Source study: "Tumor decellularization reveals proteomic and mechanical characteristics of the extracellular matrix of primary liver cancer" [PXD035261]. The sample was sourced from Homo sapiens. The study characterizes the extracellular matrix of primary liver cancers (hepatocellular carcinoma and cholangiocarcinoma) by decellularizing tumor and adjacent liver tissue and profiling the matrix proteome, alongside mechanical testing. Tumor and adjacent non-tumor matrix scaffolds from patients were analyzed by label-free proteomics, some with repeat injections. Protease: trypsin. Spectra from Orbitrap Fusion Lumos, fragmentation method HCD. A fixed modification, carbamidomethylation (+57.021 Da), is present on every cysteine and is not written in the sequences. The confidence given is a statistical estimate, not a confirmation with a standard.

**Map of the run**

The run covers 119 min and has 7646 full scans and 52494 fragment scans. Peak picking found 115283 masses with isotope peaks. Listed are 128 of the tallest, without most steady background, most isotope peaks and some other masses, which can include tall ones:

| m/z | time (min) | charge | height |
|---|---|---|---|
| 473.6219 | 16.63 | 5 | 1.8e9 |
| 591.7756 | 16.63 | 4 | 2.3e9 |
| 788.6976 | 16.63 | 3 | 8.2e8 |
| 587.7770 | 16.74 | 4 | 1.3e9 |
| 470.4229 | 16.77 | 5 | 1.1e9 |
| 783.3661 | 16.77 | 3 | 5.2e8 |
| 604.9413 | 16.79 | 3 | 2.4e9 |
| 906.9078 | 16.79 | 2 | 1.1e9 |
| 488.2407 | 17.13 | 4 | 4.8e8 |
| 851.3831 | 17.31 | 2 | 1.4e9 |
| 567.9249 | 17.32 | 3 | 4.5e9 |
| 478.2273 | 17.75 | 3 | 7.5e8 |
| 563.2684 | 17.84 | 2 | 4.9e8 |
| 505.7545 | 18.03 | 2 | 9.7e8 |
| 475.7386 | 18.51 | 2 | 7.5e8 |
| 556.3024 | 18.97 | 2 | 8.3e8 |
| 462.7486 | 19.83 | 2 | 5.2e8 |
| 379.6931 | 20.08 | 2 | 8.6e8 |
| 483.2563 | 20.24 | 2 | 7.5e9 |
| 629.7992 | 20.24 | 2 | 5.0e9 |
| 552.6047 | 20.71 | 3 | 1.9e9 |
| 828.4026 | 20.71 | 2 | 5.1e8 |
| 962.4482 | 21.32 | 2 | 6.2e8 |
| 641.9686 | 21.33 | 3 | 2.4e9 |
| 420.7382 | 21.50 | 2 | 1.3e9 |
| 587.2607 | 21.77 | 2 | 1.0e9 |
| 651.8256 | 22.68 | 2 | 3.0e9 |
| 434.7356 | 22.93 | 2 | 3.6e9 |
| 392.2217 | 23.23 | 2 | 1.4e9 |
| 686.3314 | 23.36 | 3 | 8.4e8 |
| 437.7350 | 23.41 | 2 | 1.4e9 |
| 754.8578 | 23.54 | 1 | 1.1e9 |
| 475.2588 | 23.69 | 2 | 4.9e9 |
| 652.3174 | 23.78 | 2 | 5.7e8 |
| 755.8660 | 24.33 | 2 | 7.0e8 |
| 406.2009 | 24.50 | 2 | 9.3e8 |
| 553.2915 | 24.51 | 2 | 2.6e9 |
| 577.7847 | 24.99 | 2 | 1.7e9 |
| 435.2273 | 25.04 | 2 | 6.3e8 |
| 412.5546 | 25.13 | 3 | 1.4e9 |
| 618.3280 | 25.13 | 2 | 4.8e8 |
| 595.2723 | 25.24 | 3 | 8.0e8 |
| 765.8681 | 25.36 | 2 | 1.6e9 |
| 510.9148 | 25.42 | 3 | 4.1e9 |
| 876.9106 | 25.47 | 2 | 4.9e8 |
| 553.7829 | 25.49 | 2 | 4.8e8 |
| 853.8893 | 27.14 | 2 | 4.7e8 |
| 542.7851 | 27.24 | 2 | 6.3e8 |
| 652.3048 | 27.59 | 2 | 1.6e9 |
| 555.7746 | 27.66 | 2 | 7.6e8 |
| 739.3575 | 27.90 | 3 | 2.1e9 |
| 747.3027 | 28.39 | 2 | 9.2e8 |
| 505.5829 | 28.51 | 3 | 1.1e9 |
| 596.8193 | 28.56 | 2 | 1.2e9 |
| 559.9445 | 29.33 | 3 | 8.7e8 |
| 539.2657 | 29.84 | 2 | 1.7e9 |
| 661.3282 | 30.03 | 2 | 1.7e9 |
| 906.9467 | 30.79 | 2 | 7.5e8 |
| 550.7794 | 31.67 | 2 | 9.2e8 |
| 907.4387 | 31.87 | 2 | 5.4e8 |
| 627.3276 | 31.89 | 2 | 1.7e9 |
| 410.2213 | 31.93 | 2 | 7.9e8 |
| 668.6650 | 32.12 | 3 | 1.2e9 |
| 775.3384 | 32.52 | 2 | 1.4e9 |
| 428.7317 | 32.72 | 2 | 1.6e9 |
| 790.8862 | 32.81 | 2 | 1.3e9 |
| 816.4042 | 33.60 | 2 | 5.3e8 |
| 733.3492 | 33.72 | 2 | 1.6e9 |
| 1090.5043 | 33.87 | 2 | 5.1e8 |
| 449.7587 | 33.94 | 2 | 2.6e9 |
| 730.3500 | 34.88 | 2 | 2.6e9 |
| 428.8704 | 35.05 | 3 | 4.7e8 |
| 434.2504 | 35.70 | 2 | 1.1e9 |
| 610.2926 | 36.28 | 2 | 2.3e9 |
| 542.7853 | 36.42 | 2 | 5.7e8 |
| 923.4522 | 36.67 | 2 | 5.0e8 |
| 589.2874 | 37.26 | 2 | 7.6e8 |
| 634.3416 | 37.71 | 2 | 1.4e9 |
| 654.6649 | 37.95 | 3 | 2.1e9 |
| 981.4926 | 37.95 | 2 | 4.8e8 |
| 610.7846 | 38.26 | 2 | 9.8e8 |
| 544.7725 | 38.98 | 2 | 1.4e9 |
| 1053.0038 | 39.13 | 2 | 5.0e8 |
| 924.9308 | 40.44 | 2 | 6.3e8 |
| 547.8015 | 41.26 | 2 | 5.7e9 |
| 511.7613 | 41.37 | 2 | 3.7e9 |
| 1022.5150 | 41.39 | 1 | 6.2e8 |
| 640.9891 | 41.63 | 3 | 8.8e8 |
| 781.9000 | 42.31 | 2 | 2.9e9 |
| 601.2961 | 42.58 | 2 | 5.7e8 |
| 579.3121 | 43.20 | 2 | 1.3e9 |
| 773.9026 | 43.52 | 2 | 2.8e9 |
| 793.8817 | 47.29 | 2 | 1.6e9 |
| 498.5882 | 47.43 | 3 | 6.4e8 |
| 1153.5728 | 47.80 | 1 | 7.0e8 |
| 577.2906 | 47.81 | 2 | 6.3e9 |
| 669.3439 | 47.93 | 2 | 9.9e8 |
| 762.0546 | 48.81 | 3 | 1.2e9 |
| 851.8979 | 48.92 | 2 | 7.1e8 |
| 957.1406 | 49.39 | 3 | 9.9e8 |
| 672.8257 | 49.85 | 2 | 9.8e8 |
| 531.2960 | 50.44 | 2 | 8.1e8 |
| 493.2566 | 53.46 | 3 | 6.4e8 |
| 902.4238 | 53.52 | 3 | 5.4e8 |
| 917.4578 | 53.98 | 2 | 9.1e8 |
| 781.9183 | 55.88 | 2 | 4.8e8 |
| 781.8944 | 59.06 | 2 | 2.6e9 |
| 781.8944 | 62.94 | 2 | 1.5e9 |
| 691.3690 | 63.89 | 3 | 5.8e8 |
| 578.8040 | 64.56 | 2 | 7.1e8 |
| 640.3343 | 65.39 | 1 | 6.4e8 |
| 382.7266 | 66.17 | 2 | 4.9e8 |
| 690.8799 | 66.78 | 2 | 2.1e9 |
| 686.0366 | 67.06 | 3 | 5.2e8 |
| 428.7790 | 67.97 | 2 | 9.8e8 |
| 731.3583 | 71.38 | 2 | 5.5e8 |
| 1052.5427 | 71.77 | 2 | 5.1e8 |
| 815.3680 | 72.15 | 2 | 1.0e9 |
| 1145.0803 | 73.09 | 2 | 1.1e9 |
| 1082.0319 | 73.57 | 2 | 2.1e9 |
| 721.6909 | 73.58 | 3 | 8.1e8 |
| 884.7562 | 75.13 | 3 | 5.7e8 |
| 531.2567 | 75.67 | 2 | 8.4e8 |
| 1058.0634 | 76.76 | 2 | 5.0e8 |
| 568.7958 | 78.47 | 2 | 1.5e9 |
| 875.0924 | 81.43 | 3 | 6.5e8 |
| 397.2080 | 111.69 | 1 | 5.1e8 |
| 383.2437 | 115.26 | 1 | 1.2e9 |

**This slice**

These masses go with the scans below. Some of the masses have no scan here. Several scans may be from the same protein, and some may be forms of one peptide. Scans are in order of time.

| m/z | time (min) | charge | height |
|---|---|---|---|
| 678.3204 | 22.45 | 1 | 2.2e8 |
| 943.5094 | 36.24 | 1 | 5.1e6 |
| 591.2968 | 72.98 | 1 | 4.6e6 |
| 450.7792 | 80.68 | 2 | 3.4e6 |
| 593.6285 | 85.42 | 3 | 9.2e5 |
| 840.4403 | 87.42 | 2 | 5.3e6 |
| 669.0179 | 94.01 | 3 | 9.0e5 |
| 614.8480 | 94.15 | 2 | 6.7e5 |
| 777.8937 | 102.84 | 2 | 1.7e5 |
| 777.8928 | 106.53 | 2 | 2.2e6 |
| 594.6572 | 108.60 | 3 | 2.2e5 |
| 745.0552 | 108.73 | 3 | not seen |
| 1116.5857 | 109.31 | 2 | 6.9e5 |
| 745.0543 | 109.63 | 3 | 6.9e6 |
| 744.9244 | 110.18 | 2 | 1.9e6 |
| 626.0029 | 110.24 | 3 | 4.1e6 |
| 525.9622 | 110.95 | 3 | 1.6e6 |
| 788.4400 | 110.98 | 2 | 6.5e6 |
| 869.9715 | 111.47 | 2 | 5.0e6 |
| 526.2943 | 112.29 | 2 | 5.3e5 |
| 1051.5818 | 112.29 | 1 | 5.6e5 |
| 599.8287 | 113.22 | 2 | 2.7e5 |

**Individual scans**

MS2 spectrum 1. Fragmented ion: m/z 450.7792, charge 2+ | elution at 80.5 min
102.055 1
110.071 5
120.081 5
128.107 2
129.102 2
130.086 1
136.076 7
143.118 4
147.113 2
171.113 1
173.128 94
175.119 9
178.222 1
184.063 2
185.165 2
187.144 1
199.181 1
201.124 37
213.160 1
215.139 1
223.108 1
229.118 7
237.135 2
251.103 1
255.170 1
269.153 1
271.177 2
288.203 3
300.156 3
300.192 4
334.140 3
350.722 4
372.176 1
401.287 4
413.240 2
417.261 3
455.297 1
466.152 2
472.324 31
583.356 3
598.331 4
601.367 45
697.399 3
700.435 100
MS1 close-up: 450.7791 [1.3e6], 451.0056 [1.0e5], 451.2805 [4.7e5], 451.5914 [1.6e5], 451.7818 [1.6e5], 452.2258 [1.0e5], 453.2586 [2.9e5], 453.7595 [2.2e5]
Ranking:
#1 SIVEALLR, high
Source protein: Mesoderm-specific transcript homolog protein (MEST, Q5EB52)
Assigned peaks: immonium E at 102.055, a(2) at 173.128, y(1) at 175.119, internal-IV-CO at 185.165, b(2) at 201.124, internal-IV at 213.160, internal-VE at 229.118, y(2)-NH3 at 271.177, y(2) at 288.203, internal-VEA at 300.156, b(3) at 300.192, y(6)++ at 350.722, y(3) at 401.287, internal-IVEA at 413.240, y(4)-NH3 at 455.297, y(4) at 472.324, y(5)-H2O at 583.356, y(5) at 601.367, y(6) at 700.435

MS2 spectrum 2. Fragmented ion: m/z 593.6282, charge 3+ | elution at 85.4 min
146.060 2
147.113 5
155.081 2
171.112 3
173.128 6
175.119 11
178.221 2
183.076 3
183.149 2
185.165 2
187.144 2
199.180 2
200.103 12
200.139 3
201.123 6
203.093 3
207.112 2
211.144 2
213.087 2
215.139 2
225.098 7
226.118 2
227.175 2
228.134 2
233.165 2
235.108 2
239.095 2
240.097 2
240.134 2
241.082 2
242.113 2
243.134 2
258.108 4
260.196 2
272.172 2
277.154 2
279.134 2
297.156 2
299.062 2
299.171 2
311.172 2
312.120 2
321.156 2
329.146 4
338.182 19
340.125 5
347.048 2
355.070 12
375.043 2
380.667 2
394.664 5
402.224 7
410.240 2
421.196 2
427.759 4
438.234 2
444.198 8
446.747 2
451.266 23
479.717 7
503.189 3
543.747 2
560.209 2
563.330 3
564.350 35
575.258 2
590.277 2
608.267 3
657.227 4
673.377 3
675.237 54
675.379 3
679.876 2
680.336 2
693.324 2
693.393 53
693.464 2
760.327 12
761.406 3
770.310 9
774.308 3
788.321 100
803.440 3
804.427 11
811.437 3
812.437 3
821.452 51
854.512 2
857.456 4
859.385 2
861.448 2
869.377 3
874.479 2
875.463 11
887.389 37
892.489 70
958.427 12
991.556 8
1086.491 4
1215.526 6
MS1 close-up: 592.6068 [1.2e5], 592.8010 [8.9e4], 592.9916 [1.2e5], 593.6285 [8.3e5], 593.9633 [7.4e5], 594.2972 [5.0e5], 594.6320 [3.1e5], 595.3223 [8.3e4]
Ranking:
#1 SHDYGDIVAQELLYR, high
Source protein: Mesoderm-specific transcript homolog protein (MEST, Q5EB52)
Assigned peaks: internal-VA at 171.112, y(1) at 175.119, internal-LL-CO at 199.180, internal-AQ at 200.103, internal-EL-CO at 215.139, b(2) at 225.098, internal-LL at 227.175, internal-QE-H2O at 240.097, internal-EL at 243.134, internal-QE at 258.108, internal-LY at 277.154, internal-VAQ at 299.171, y(2)-NH3 at 321.156, internal-AQE at 329.146, y(2) at 338.182, b(3) at 340.125, b(7)++ at 394.664, y(6)-H2O++ at 402.224, y(7)-NH3++ at 438.234, b(8)++ at 444.198, y(7)++ at 446.747, y(3) at 451.266, b(9)++ at 479.717, b(4) at 503.189, b(10)++ at 543.747, b(5) at 560.209, y(4) at 564.350, b(11)++ at 608.267, b(6)-H2O at 657.227, b(6) at 675.237, y(5)-H2O at 675.379, y(5) at 693.393, a(7) at 760.327, b(7)-H2O at 770.310, b(7) at 788.321, y(6)-H2O at 803.440, y(6)-NH3 at 804.427, y(6) at 821.452, b(8)-H2O at 869.377, y(7)-H2O at 874.479, y(7)-NH3 at 875.463, b(8) at 887.389, y(7) at 892.489, b(9) at 958.427, y(8) at 991.556, b(10) at 1086.491, b(11) at 1215.526

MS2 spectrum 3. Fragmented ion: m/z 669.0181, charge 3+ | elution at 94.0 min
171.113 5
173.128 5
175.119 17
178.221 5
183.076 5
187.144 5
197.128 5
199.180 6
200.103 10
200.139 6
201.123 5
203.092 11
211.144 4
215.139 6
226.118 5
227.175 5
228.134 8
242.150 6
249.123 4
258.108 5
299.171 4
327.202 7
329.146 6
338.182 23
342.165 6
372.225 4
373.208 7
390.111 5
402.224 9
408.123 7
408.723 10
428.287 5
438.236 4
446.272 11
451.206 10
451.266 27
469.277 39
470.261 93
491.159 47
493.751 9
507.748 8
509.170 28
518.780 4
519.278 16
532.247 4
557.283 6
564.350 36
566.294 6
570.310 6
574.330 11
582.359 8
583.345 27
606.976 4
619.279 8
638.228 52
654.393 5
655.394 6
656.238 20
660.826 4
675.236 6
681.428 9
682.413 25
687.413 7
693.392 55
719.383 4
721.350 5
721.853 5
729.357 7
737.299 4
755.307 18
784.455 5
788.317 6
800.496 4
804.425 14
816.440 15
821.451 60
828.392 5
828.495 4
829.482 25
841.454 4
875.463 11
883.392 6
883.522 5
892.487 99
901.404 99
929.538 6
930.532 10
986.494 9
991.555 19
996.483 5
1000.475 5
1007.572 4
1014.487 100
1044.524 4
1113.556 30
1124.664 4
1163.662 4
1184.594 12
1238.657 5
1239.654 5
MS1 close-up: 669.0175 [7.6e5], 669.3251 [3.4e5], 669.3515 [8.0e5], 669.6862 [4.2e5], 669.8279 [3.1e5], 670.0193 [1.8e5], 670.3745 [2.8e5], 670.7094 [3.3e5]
Relative to scan 2, this peptide measures about 226.17 Da heavier. The peaks in common include that scan's y(1), y(2), y(4), y(5), y(6), y(7) and y(8). Moved by the same mass: that scan's b(2) to 451.266 (b(4) here), b(3) to 566.294 (b(5) here), b(4) to 729.357 (b(6) here), b(6) to 901.404 (b(8) here), b(7) to 1014.487 (b(9) here).
Ranking:
#1 LLSHDYGDIVAQELLYR, high
Source protein: Mesoderm-specific transcript homolog protein (MEST, Q5EB52)
Assigned peaks: internal-VA at 171.113, internal-LS-CO at 173.128, y(1) at 175.119, a(2) at 199.180, internal-AQ at 200.103, internal-LS at 201.123, b(2) at 227.175, internal-QE at 258.108, internal-VAQ at 299.171, internal-AQE at 329.146, y(2) at 338.182, y(6)-H2O++ at 402.224, y(7)-NH3++ at 438.236, b(8)++ at 451.206, b(4) at 451.266, b(9)++ at 507.748, internal-ELLY at 519.278, b(10)++ at 557.283, y(4) at 564.350, b(5) at 566.294, y(5) at 693.392, b(13)++ at 721.350, b(13)++ iso1 at 721.853, b(6) at 729.357, y(6)-NH3 at 804.425, y(6) at 821.451, y(7)-NH3 at 875.463, b(8)-H2O at 883.392, y(7) at 892.487, b(8) at 901.404, a(9) at 986.494, y(8) at 991.555, b(9)-H2O at 996.483, b(9) at 1014.487, b(10) at 1113.556, b(11) at 1184.594

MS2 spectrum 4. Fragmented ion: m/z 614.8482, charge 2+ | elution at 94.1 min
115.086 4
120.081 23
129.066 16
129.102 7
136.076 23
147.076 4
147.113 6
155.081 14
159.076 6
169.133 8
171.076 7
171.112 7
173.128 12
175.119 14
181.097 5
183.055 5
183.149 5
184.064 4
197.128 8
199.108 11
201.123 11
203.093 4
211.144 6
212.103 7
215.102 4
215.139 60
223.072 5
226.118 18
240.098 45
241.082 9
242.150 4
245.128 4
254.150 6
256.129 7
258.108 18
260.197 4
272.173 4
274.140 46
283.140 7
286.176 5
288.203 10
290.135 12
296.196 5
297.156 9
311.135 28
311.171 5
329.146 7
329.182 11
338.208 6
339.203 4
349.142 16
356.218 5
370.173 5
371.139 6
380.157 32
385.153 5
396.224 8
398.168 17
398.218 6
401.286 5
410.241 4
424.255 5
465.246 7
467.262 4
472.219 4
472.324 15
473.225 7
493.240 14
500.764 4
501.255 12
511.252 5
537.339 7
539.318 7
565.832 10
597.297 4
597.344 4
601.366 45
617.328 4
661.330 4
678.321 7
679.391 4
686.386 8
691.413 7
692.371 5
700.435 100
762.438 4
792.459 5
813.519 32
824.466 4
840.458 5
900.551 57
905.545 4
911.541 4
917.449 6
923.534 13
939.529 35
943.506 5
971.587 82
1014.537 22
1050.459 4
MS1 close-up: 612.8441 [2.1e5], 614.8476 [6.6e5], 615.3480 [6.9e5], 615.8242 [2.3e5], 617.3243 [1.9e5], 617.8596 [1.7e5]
Against scan 1, this peptide measures about 328.14 Da heavier. Recurring here: that scan's y(1), y(2), y(3), y(4), y(5) and y(6).
Ranking:
#1 EQASIVEALLR, high
Source protein: Mesoderm-specific transcript homolog protein (MEST, Q5EB52)
Assigned peaks: y(1) at 175.119, b(2)-H2O at 240.098, b(2)-NH3 at 241.082, b(2) at 258.108, y(2) at 288.203, b(3)-H2O at 311.135, b(3) at 329.146, b(4)-H2O at 398.168, y(3) at 401.286, y(4) at 472.324, b(5)-H2O at 511.252, y(5) at 601.366, y(6) at 700.435, y(7) at 813.519, y(8) at 900.551, y(9) at 971.587

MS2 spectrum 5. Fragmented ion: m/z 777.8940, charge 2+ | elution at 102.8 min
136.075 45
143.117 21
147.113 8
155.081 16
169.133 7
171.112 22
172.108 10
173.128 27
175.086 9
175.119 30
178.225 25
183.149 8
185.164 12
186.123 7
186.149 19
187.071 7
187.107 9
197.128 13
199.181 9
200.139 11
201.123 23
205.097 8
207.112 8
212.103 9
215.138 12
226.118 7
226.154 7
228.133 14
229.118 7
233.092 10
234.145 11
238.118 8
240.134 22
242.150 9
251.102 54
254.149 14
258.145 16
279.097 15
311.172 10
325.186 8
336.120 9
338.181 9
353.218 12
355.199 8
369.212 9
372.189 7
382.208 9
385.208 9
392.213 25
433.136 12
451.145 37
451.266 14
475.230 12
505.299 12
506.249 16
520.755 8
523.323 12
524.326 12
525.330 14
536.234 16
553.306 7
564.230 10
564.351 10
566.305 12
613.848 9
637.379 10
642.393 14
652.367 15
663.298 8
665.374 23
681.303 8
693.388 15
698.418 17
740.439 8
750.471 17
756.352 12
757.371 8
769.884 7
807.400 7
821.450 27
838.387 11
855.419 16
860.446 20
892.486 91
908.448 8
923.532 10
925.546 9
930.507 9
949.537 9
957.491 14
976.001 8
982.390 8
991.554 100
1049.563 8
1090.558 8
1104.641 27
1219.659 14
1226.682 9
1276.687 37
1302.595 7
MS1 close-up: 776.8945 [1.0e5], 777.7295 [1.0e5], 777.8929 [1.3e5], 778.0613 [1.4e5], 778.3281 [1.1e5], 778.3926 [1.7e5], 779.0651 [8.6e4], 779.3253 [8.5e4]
Relative to scan 2, the neutral mass is about 224.09 Da lighter. Shared peaks include scan 2's y(1), y(2), y(3), y(4), y(5), y(6), y(7) and y(8). Shifted by that mass: that scan's b(4) to 279.097 (b(2) here), b(5) to 336.120 (b(3) here), b(6) to 451.145 (b(4) here), b(7) to 564.230 (b(5) here), b(8) to 663.298 (b(6) here).
Ranking:
#1 DYGDIVAQELLYR, high
Source protein: Mesoderm-specific transcript homolog protein (MEST, Q5EB52)
Assigned peaks: immonium Y at 136.075, y(1) at 175.119, a(2) at 251.102, b(2) at 279.097, b(3) at 336.120, y(2) at 338.181, internal-GDIV at 385.208, b(4)-H2O at 433.136, b(4) at 451.145, y(3) at 451.266, a(5) at 536.234, b(5) at 564.230, y(4) at 564.351, b(6) at 663.298, y(5) at 693.388, y(6) at 821.450, y(7) at 892.486, y(8) at 991.554, y(9) at 1104.641, y(10) at 1219.659, y(11) at 1276.687

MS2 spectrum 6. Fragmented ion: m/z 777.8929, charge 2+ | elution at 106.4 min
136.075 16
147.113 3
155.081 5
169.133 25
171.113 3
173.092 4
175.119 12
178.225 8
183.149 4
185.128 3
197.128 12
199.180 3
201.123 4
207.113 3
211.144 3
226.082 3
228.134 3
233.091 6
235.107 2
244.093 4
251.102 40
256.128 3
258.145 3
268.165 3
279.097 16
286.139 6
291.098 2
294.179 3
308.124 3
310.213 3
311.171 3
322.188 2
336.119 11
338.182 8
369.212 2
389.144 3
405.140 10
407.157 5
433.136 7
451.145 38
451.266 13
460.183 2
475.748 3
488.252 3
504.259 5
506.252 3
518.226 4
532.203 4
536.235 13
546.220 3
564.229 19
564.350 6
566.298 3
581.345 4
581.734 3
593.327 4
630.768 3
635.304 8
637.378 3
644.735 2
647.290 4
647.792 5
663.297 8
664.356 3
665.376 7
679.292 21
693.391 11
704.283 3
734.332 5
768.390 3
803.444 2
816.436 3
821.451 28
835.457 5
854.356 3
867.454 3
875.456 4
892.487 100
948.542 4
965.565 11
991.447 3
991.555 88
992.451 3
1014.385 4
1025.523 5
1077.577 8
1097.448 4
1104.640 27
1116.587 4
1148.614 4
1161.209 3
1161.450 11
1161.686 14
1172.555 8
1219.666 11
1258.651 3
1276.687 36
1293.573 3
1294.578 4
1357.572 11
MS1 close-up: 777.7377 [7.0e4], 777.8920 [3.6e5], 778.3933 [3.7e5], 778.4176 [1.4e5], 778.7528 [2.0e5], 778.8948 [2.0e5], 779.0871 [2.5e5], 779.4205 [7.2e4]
The same precursor as scan 5, but 4 min later. The peaks in common include that scan's y(4), y(5), y(6), y(7), y(8), y(9), y(10) and y(11).
Ranking:
#1 DYGDIVAQELLYR, high
Source protein: Mesoderm-specific transcript homolog protein (MEST, Q5EB52)
Assigned peaks: immonium Y at 136.075, internal-VA at 171.113, y(1) at 175.119, a(2) at 251.102, b(2) at 279.097, internal-GDI at 286.139, a(3) at 308.124, b(3) at 336.119, y(2) at 338.182, b(4)-H2O at 433.136, b(4) at 451.145, y(3) at 451.266, a(5) at 536.235, b(5)-H2O at 546.220, b(5) at 564.229, y(4) at 564.350, a(6) at 635.304, b(6) at 663.297, y(5) at 693.391, b(7) at 734.332, y(6)-H2O at 803.444, y(6) at 821.451, y(7)-NH3 at 875.456, y(7) at 892.487, y(8) at 991.555, y(9) at 1104.640, y(10) at 1219.666, y(11) at 1276.687

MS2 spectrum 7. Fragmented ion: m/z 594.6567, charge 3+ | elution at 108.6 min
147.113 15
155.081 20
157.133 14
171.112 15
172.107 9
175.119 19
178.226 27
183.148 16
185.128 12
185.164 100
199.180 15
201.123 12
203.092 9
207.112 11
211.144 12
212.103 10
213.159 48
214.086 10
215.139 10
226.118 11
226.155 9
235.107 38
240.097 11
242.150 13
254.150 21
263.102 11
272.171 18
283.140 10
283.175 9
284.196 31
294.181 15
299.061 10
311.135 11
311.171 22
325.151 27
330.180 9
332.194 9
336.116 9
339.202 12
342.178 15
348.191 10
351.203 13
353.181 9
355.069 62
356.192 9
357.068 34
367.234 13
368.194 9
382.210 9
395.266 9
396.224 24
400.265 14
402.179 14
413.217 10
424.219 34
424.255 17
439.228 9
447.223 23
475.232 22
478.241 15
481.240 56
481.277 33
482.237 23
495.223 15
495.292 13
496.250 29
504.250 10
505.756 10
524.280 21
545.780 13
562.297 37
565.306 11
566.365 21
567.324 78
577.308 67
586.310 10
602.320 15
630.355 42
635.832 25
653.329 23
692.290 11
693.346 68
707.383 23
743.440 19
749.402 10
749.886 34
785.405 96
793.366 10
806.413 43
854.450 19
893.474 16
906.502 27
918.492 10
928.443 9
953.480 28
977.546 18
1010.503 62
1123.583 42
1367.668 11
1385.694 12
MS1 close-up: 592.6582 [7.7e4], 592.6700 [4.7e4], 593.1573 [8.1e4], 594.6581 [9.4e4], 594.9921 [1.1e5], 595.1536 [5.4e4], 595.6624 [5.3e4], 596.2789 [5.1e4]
Ranking:
#1 VIALDFLGFGFSDKPR, high
Source protein: Mesoderm-specific transcript homolog protein (MEST, Q5EB52)
Assigned peaks: y(1) at 175.119, a(2) at 185.164, b(2) at 213.159, y(2) at 272.171, b(3) at 284.196, y(3) at 400.265, internal-ALDF at 447.223, y(9)++ at 505.756, y(10)++ at 562.297, y(5) at 602.320, y(11)++ at 635.832, y(12)++ at 693.346, y(13)++ at 749.886, y(14)++ at 785.405, y(7) at 806.413, y(8) at 953.480, y(9) at 1010.503, y(10) at 1123.583, y(12)-H2O at 1367.668, y(12) at 1385.694

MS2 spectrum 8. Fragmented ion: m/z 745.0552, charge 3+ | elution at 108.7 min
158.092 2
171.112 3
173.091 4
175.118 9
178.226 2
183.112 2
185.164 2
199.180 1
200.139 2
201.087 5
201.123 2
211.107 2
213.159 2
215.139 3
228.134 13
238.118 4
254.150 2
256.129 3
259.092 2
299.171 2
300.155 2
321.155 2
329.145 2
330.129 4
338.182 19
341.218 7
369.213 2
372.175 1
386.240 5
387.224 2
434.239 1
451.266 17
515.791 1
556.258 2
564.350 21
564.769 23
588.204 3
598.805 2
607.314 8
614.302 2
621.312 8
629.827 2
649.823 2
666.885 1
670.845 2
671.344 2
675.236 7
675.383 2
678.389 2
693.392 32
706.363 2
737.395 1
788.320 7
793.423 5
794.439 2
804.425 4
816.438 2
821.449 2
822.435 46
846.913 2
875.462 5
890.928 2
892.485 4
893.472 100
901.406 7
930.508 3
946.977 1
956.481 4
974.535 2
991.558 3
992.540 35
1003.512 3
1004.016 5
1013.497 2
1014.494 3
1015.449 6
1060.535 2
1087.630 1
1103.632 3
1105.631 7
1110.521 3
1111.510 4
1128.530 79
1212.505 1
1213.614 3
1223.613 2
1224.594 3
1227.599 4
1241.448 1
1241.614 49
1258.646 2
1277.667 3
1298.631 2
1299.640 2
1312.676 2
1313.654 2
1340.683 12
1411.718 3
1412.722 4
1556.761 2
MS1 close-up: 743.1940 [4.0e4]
Compared with scan 3, this peptide measures about 228.11 Da heavier. Shared peaks include scan 3's y(1), y(2), y(4) and y(5).
Ranking:
#1 INLLSHDYGDIVAQ(+0.98)ELLYR, high
Source protein: Mesoderm-specific transcript homolog protein (MEST, Q5EB52)
Assigned peaks: y(1)-NH3 at 158.092, internal-VA at 171.112, internal-AQ(+0.98)-CO at 173.091, y(1) at 175.118, internal-LS-H2O at 183.112, internal-IV-CO at 185.164, a(2) at 200.139, internal-AQ(+0.98) at 201.087, internal-LS at 201.123, b(2)-NH3 at 211.107, internal-IV at 213.159, b(2) at 228.134, internal-Q(+0.98)E at 259.092, internal-VAQ(+0.98) at 300.155, y(2)-NH3 at 321.155, internal-AQ(+0.98)E at 330.129, y(2) at 338.182, b(3) at 341.218, internal-Q(+0.98)EL at 372.175, y(3)-NH3 at 434.239, y(3) at 451.266, b(10)-NH3++ at 556.258, y(4) at 564.350, b(10)++ at 564.769, b(11)++ at 621.312, b(12)++ at 670.845, b(12)++ iso1 at 671.344, y(5)-H2O at 675.383, b(6) at 678.389, y(5) at 693.392, b(13)++ at 706.363, b(7) at 793.423, y(6)-H2O at 804.425, y(6) at 822.435, y(14)++ at 846.913, y(7)-H2O at 875.462, y(7) at 893.472, y(16)++ at 946.977, b(8) at 956.481, y(8)-H2O at 974.535, y(8) at 992.540, y(17)++ at 1003.512, y(17)++ iso1 at 1004.016, b(9) at 1013.497, y(18)++ at 1060.535, y(9) at 1105.631, b(10)-H2O at 1110.521, b(10)-NH3 at 1111.510, b(10) at 1128.530, a(11) at 1213.614, b(11)-H2O at 1223.613, b(11)-NH3 at 1224.594, b(11) at 1241.614, y(11) at 1277.667, b(12) at 1340.683, b(13) at 1411.718, b(13) iso1 at 1412.722

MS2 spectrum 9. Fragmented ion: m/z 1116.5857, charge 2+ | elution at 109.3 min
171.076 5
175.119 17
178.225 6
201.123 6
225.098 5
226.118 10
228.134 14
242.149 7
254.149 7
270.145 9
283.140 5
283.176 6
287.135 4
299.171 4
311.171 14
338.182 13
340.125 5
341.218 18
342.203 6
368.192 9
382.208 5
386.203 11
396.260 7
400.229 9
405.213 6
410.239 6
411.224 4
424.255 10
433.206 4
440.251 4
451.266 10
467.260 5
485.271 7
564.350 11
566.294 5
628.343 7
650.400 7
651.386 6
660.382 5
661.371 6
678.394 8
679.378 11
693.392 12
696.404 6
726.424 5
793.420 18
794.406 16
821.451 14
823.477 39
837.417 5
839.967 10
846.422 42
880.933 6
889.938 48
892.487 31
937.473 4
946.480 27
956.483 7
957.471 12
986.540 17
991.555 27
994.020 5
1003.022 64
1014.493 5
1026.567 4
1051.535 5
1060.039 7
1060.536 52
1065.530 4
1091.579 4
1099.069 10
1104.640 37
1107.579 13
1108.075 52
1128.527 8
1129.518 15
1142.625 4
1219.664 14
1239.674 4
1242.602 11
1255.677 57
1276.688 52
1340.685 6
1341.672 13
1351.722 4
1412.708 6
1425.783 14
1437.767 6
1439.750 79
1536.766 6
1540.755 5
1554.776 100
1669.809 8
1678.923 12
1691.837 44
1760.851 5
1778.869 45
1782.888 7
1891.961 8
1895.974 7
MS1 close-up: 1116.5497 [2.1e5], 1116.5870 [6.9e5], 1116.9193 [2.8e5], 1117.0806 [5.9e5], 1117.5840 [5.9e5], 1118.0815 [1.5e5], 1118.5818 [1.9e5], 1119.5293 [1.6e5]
Relative to scan 8, this peptide measures about 0.99 Da lighter. Shared peaks include that scan's b(8), b(10), b(12), y(1), y(2), y(3), y(4) and y(5). Shifted by that mass: scan 8's y(6) to 821.451, y(7) to 892.487, y(8) to 991.555, y(9) to 1104.640, y(11) to 1276.688.
Ranking:
#1 INLLSHDYGDIVAQELLYR, high
Source protein: Mesoderm-specific transcript homolog protein (MEST, Q5EB52)
Assigned peaks: y(1) at 175.119, internal-LS at 201.123, internal-SH at 225.098, b(2) at 228.134, internal-VAQ at 299.171, y(2) at 338.182, internal-SHD at 340.125, b(3) at 341.218, y(3) at 451.266, y(4) at 564.350, a(6) at 650.400, b(6)-H2O at 660.382, b(6)-NH3 at 661.371, b(6) at 678.394, y(5) at 693.392, b(7) at 793.420, y(6) at 821.451, y(14)-H2O++ at 837.417, y(14)++ at 846.422, y(15)-H2O++ at 880.933, y(15)++ at 889.938, y(7) at 892.487, y(16)-H2O++ at 937.473, y(16)++ at 946.480, b(8) at 956.483, y(8) at 991.555, y(17)-H2O++ at 994.020, y(17)++ at 1003.022, y(18)-NH3++ at 1051.535, y(18)++ at 1060.039, y(9) at 1104.640, p-H2O++ at 1107.579, p-NH3++ at 1108.075, b(10) at 1128.527, y(10) at 1219.664, y(11) at 1276.688, b(12) at 1340.685, y(12) at 1439.750, y(13)-H2O at 1536.766, y(13) at 1554.776, y(14) at 1691.837, y(15)-H2O at 1760.851, y(15) at 1778.869, y(16) at 1891.961

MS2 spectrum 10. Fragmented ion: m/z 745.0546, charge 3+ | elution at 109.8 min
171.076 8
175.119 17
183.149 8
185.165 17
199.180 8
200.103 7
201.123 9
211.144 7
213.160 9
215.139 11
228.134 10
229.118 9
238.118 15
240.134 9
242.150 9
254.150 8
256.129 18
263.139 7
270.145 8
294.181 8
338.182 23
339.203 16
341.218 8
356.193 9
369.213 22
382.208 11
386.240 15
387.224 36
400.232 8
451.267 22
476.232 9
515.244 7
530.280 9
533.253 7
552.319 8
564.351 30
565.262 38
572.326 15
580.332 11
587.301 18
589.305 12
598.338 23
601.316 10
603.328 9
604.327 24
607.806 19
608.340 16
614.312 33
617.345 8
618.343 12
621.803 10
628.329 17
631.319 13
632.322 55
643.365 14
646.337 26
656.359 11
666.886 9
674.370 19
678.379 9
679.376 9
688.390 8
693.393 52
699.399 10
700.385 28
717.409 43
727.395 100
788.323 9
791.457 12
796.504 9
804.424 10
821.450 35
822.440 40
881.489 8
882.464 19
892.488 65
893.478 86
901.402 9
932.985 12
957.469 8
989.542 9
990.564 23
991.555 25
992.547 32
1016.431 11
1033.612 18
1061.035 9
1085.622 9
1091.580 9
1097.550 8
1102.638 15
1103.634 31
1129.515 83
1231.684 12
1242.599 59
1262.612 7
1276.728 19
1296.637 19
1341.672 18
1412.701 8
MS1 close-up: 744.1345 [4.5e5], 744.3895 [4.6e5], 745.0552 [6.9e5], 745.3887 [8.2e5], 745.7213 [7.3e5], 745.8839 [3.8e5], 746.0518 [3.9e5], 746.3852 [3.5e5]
The same precursor as scan 8. A modification may sit on another residue here, which would move the fragments between the two sites. Shared peaks include that scan's y(1), y(2), y(3), y(4) and y(5).
Ranking:
#1 IN(+0.98)LLSHDYGDIVAQELLYR, medium
Source protein: Mesoderm-specific transcript homolog protein (MEST, Q5EB52), if the peptide is right
Assigned peaks: y(1) at 175.119, a(2) at 201.123, b(2) at 229.118, y(2) at 338.182, y(3) at 451.267, y(4) at 564.351, b(10)++ at 565.262, b(11)++ at 621.803, y(16)+++ at 631.319, b(6) at 679.376, y(5) at 693.393, y(6)-NH3 at 804.424, y(6) at 821.450, y(7) at 892.488, b(8) at 957.469, y(8) at 991.555, b(10) at 1129.515, b(11) at 1242.599, b(12) at 1341.672, b(13) at 1412.701

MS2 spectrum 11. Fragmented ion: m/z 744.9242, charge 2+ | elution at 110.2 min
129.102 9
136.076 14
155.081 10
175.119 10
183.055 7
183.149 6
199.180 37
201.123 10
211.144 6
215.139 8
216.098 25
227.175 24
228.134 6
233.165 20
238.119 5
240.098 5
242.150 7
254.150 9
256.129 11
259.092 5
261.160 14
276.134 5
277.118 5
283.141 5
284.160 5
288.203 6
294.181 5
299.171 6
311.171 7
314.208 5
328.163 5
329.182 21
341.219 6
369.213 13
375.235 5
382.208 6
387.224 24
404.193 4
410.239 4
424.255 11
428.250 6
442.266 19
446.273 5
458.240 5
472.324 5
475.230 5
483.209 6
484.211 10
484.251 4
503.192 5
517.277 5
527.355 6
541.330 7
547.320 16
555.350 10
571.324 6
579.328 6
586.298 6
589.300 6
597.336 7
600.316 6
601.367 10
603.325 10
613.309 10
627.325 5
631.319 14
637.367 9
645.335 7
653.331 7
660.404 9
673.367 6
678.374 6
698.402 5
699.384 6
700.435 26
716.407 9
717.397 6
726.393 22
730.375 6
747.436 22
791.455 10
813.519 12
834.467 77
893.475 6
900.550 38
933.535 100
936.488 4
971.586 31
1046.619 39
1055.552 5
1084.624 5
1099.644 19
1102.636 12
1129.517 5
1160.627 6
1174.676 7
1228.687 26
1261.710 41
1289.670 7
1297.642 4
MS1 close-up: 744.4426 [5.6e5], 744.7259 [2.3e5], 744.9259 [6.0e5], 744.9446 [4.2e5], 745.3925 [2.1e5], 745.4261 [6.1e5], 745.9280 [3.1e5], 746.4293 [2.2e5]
Against scan 4, this peptide measures about 260.15 Da heavier. Shared peaks include that scan's y(1), y(2), y(4), y(5), y(6), y(7), y(8) and y(9). Shifted by that mass: scan 4's b(3) to 589.300 (b(5) here).
Ranking:
#1 IFEQASIVEALLR, high
Source protein: Mesoderm-specific transcript homolog protein (MEST, Q5EB52)
Assigned peaks: y(1) at 175.119, a(2) at 233.165, b(2) at 261.160, y(2) at 288.203, y(8)-NH3++ at 442.266, y(4) at 472.324, b(5) at 589.300, y(5) at 601.367, y(6) at 700.435, y(7) at 813.519, y(8) at 900.550, y(9) at 971.586, y(10) at 1099.644, y(11) at 1228.687

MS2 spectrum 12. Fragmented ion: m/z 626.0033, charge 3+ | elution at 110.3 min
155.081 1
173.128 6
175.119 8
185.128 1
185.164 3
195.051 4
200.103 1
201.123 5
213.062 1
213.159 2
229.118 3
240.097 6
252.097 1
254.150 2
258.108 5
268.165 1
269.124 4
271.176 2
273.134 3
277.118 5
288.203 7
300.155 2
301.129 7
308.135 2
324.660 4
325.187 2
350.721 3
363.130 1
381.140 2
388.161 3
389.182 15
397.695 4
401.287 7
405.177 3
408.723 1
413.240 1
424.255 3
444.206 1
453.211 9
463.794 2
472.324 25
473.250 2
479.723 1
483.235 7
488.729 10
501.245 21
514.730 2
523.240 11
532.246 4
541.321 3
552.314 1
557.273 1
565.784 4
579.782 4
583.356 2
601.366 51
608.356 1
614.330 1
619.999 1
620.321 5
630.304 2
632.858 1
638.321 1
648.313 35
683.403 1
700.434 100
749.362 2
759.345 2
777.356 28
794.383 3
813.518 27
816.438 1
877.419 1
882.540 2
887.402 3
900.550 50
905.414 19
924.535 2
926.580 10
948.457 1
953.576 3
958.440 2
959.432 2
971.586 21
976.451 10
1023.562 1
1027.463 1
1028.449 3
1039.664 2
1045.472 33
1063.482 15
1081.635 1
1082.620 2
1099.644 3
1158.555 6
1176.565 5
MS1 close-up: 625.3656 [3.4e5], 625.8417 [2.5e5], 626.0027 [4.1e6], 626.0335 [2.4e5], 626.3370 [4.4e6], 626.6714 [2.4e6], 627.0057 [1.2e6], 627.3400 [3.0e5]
Compared with scan 11, this peptide measures about 387.15 Da heavier. The peaks in common include scan 11's y(2), y(4), y(5), y(6), y(7), y(8), y(9) and y(10). Moved by the same mass: that scan's b(2) to 648.313 (b(5) here), b(5) to 976.451 (b(8) here).
Ranking:
#1 HYSIFEQASIVEALLR, high
Source protein: Mesoderm-specific transcript homolog protein (MEST, Q5EB52)
Assigned peaks: internal-SI-CO at 173.128, y(1) at 175.119, internal-AL at 185.128, internal-IV-CO at 185.164, internal-QA at 200.103, internal-SI at 201.123, internal-IV at 213.159, internal-VE at 229.118, internal-EQ-H2O at 240.097, internal-EQ at 258.108, y(2)-NH3 at 271.176, a(2) at 273.134, internal-FE at 277.118, y(2) at 288.203, internal-VEA at 300.155, b(2) at 301.129, b(5)++ at 324.660, y(6)++ at 350.721, b(3) at 388.161, b(6)++ at 389.182, y(3) at 401.287, internal-FEQ at 405.177, internal-IVEA at 413.240, b(7)-H2O++ at 444.206, b(7)++ at 453.211, y(4) at 472.324, a(4) at 473.250, b(8)-H2O++ at 479.723, b(4)-H2O at 483.235, b(8)++ at 488.729, b(4) at 501.245, b(9)-H2O++ at 523.240, b(9)++ at 532.246, y(10)-H2O++ at 541.321, b(10)-H2O++ at 579.782, y(5)-H2O at 583.356, y(5) at 601.366, p-H2O+++ at 619.999, p-NH3+++ at 620.321, b(5)-H2O at 630.304, b(11)++ at 638.321, b(5) at 648.313, y(6)-NH3 at 683.403, y(6) at 700.434, a(6) at 749.362, b(6)-H2O at 759.345, b(6) at 777.356, y(7) at 813.518, a(7) at 877.419, y(8)-H2O at 882.540, b(7)-H2O at 887.402, y(8) at 900.550, b(7) at 905.414, a(8) at 948.457, y(9)-H2O at 953.576, b(8)-H2O at 958.440, b(8)-NH3 at 959.432, y(9) at 971.586, b(8) at 976.451, b(9)-H2O at 1045.472, b(9) at 1063.482, y(10)-H2O at 1081.635, y(10)-NH3 at 1082.620, y(10) at 1099.644, b(10)-H2O at 1158.555, b(10) at 1176.565

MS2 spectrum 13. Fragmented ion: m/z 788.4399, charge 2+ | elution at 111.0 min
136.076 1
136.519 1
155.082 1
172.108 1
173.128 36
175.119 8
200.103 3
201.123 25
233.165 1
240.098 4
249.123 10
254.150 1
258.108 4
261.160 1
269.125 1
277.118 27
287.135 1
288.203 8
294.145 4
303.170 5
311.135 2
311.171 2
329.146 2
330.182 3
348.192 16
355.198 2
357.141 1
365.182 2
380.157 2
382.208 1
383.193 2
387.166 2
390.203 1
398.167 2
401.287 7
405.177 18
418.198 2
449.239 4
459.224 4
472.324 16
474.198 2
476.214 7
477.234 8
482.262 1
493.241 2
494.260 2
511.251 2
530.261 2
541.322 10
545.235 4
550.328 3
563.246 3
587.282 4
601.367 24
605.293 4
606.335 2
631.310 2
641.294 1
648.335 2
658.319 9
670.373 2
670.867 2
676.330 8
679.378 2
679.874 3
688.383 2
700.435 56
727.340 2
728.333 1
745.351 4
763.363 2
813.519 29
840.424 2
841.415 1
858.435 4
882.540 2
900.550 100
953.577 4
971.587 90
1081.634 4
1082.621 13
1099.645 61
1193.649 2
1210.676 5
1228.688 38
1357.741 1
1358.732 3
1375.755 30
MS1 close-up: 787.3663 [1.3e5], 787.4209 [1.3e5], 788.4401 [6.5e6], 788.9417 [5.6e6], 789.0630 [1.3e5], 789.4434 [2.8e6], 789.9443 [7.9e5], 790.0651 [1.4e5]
Relative to scan 11, this peptide measures about 87.03 Da heavier. Shared peaks include scan 11's y(4), y(5), y(6), y(7), y(8), y(9), y(10) and y(11). Moved by the same mass: that scan's b(2) to 348.192 (b(3) here), b(5) to 676.330 (b(6) here).
Ranking:
#1 SIFEQASIVEALLR, high
Source protein: Mesoderm-specific transcript homolog protein (MEST, Q5EB52)
Assigned peaks: internal-QA-CO at 172.108, a(2) at 173.128, y(1) at 175.119, internal-QA at 200.103, b(2) at 201.123, internal-IF-CO at 233.165, internal-EQ-H2O at 240.098, internal-FE-CO at 249.123, internal-EQ at 258.108, internal-IF at 261.160, internal-QAS-H2O at 269.125, internal-FE at 277.118, internal-QAS at 287.135, y(2) at 288.203, internal-EQA-H2O at 311.135, internal-EQA at 329.146, b(3)-H2O at 330.182, b(3) at 348.192, internal-FEQ-H2O at 387.166, internal-IFE at 390.203, y(3) at 401.287, internal-FEQ at 405.177, a(4) at 449.239, b(4)-H2O at 459.224, y(4) at 472.324, internal-FEQA at 476.214, b(4) at 477.234, y(10)-H2O++ at 541.322, y(10)++ at 550.328, b(5)-H2O at 587.282, y(5) at 601.367, b(5) at 605.293, y(11)-NH3++ at 606.335, a(6) at 648.335, b(6)-H2O at 658.319, b(6) at 676.330, y(12)-H2O++ at 679.378, y(12)-NH3++ at 679.874, y(12)++ at 688.383, y(6) at 700.435, b(7)-H2O at 745.351, b(7) at 763.363, y(7) at 813.519, b(8)-H2O at 858.435, y(8)-H2O at 882.540, y(8) at 900.550, y(9)-H2O at 953.577, y(9) at 971.587, y(10)-H2O at 1081.634, y(10)-NH3 at 1082.621, y(10) at 1099.645, y(11)-H2O at 1210.676, y(11) at 1228.688, y(12)-H2O at 1357.741, y(12)-NH3 at 1358.732, y(12) at 1375.755

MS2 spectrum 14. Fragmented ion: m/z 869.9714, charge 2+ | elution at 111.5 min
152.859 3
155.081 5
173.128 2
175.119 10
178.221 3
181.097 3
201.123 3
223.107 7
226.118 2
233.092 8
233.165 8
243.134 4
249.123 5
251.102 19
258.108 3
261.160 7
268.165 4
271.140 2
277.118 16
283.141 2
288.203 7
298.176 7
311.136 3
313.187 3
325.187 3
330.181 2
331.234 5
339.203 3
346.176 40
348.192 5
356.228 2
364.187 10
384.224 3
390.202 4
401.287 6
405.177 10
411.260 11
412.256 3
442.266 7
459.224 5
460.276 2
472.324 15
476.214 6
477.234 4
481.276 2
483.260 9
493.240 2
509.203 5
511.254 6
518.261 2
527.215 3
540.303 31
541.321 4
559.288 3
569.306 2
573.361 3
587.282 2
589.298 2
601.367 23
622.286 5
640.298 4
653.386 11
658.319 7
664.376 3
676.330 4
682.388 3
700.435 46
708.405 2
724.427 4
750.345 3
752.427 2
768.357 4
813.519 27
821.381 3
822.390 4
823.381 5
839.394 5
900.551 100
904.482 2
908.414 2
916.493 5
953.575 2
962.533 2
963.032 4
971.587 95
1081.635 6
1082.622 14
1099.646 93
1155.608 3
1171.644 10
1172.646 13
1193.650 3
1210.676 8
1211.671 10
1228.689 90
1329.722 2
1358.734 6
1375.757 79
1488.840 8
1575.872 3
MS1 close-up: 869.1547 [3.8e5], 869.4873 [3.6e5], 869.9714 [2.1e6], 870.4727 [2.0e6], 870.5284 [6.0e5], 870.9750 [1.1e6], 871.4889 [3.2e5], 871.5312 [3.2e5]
Against scan 12, this peptide measures about 137.06 Da lighter. Recurring here: that scan's y(3), y(4), y(5), y(6), y(7), y(8), y(9) and y(10). Moved by the same mass: scan 12's b(3) to 251.102 (b(2) here), b(4) to 364.187 (b(3) here), b(5) to 511.254 (b(4) here), b(6) to 640.298 (b(5) here), b(7) to 768.357 (b(6) here).
Ranking:
#1 YSIFEQASIVEALLR, high
Source protein: Mesoderm-specific transcript homolog protein (MEST, Q5EB52)
Assigned peaks: internal-SI-CO at 173.128, y(1) at 175.119, internal-SI at 201.123, a(2) at 223.107, b(2)-H2O at 233.092, internal-IF-CO at 233.165, internal-FE-CO at 249.123, b(2) at 251.102, internal-EQ at 258.108, internal-IF at 261.160, internal-FE at 277.118, y(2) at 288.203, internal-SIF-H2O at 330.181, b(3)-H2O at 346.176, internal-SIF at 348.192, b(3) at 364.187, internal-IFE at 390.202, y(3) at 401.287, internal-FEQ at 405.177, y(8)-NH3++ at 442.266, y(4) at 472.324, internal-FEQA at 476.214, internal-SIFE at 477.234, a(4) at 483.260, b(4)-H2O at 493.240, b(4) at 511.254, internal-IFEQ at 518.261, y(10)-H2O++ at 541.321, y(5) at 601.367, b(5)-H2O at 622.286, b(5) at 640.298, y(6) at 700.435, b(6)-H2O at 750.345, b(6) at 768.357, y(7) at 813.519, b(7)-H2O at 821.381, b(7) at 839.394, y(8) at 900.551, b(8)-H2O at 908.414, y(9)-H2O at 953.575, y(9) at 971.587, y(10)-H2O at 1081.635, y(10)-NH3 at 1082.622, y(10) at 1099.646, y(11)-H2O at 1210.676, y(11)-NH3 at 1211.671, y(11) at 1228.689, y(12)-NH3 at 1358.734, y(12) at 1375.757, y(13) at 1488.840, y(14) at 1575.872

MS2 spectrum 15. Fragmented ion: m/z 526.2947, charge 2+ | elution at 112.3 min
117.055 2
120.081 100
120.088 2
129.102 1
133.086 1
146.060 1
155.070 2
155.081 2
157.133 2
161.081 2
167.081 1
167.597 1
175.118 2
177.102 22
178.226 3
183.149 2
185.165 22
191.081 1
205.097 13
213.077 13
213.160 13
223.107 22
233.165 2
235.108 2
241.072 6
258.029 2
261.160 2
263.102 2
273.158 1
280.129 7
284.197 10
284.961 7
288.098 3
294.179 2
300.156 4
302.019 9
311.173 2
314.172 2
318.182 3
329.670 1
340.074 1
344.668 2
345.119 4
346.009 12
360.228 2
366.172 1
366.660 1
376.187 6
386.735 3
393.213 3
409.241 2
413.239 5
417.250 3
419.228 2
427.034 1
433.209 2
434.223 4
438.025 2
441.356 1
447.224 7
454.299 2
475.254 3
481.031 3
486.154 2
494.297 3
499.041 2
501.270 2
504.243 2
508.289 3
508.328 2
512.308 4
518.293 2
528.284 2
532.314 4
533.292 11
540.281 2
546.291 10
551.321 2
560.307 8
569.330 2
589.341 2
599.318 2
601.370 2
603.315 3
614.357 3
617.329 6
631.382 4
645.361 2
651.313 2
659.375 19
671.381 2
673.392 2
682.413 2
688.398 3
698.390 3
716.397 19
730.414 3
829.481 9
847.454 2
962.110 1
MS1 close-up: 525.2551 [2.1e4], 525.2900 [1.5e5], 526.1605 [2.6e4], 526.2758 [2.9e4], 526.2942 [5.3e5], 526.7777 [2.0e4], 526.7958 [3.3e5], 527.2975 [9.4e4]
Compared with scan 7, this peptide measures about 730.37 Da lighter. Shared peaks include scan 7's b(2) and b(3). Shifted by that mass: that scan's y(8) to 223.107 (y(2) here), y(9) to 280.129 (y(3) here), y(10) to 393.213 (y(4) here).
Ranking:
#1 VIALDFLGFG, high
Source protein: Mesoderm-specific transcript homolog protein (MEST, Q5EB52)
Assigned peaks: immonium F at 120.081, a(2) at 185.165, y(2)-H2O at 205.097, b(2) at 213.160, y(2) at 223.107, internal-FL-CO at 233.165, internal-DF-CO at 235.108, internal-FL at 261.160, internal-DF at 263.102, y(3) at 280.129, b(3) at 284.197, internal-ALD at 300.156, internal-FLG at 318.182, internal-LDF at 376.187, y(4) at 393.213, internal-IALD at 413.239, internal-DFLG at 433.209, internal-ALDF at 447.224, b(5)-H2O at 494.297, b(5) at 512.308, y(5) at 540.281, a(6) at 631.382, b(6) at 659.375, b(8) at 829.481

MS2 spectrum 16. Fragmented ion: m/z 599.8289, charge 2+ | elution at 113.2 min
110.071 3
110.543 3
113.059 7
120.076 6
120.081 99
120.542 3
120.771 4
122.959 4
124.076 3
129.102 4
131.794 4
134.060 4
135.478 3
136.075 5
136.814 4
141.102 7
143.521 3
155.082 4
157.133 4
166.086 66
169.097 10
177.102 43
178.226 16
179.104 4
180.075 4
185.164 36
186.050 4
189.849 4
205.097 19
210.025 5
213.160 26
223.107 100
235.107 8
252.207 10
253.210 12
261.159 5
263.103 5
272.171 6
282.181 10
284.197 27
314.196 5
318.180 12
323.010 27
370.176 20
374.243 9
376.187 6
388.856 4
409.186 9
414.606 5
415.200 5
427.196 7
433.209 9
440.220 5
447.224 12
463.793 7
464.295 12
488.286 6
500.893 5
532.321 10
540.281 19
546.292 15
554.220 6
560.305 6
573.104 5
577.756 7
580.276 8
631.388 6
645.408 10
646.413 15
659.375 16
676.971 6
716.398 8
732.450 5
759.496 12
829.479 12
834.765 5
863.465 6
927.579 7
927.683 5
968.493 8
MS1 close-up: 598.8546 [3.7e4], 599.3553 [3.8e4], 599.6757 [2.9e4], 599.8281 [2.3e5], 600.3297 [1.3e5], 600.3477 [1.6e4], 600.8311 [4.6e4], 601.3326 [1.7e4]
Against scan 15, the neutral mass is about 147.07 Da heavier. The peaks in common include that scan's b(2), b(3), b(6) and b(8). Shifted by that mass: scan 15's y(2) to 370.176 (y(3) here), y(3) to 427.196 (y(4) here), y(4) to 540.281 (y(5) here).
Ranking:
#1 VIALDFLGFGF, high
Source protein: Mesoderm-specific transcript homolog protein (MEST, Q5EB52)
Assigned peaks: immonium F at 120.081, y(1) at 166.086, a(2) at 185.164, y(2)-H2O at 205.097, b(2) at 213.160, y(2) at 223.107, internal-DF-CO at 235.107, internal-FL at 261.159, internal-DF at 263.103, b(3) at 284.197, internal-FLG at 318.180, y(3) at 370.176, internal-LDF at 376.187, y(4)-H2O at 409.186, y(4) at 427.196, internal-DFLG at 433.209, internal-ALDF at 447.224, y(5) at 540.281, b(6) at 659.375, b(8) at 829.479, y(9)-H2O at 968.493

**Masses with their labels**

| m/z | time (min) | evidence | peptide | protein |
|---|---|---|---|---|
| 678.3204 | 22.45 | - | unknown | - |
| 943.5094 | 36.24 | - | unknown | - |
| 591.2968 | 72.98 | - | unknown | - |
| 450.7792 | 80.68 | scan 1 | SIVEALLR | MEST |
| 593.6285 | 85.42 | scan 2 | SHDYGDIVAQELLYR | MEST |
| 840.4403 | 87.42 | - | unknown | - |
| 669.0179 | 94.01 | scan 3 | LLSHDYGDIVAQELLYR | MEST |
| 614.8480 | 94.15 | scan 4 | EQASIVEALLR | MEST |
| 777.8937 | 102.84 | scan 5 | DYGDIVAQELLYR | MEST |
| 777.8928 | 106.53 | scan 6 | DYGDIVAQELLYR | MEST |
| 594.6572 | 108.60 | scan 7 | VIALDFLGFGFSDKPR | MEST |
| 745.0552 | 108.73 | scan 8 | INLLSHDYGDIVAQ(+0.98)ELLYR | MEST |
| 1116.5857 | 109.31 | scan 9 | INLLSHDYGDIVAQELLYR | MEST |
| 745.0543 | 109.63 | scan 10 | IN(+0.98)LLSHDYGDIVAQELLYR (uncertain) | MEST, if the peptide is right |
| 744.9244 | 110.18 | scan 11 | IFEQASIVEALLR | MEST |
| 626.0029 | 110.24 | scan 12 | HYSIFEQASIVEALLR | MEST |
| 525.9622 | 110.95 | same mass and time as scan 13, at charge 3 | SIFEQASIVEALLR | MEST |
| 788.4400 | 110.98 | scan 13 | SIFEQASIVEALLR | MEST |
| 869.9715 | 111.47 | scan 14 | YSIFEQASIVEALLR | MEST |
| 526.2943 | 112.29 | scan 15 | VIALDFLGFG | MEST |
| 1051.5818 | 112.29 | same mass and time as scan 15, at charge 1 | VIALDFLGFG | MEST |
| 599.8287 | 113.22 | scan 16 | VIALDFLGFGF | MEST |

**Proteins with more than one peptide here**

- Scans 1, 2, 3, 4, 5, 6, 7, 8, 9, 11, 12, 13, 14, 15 and 16: 13 peptides of Mesoderm-specific transcript homolog protein (MEST, Q5EB52). These scans cover residues 99-114, 117-132 and 141-159 of its 335 residues. Scan 10 may belong here too.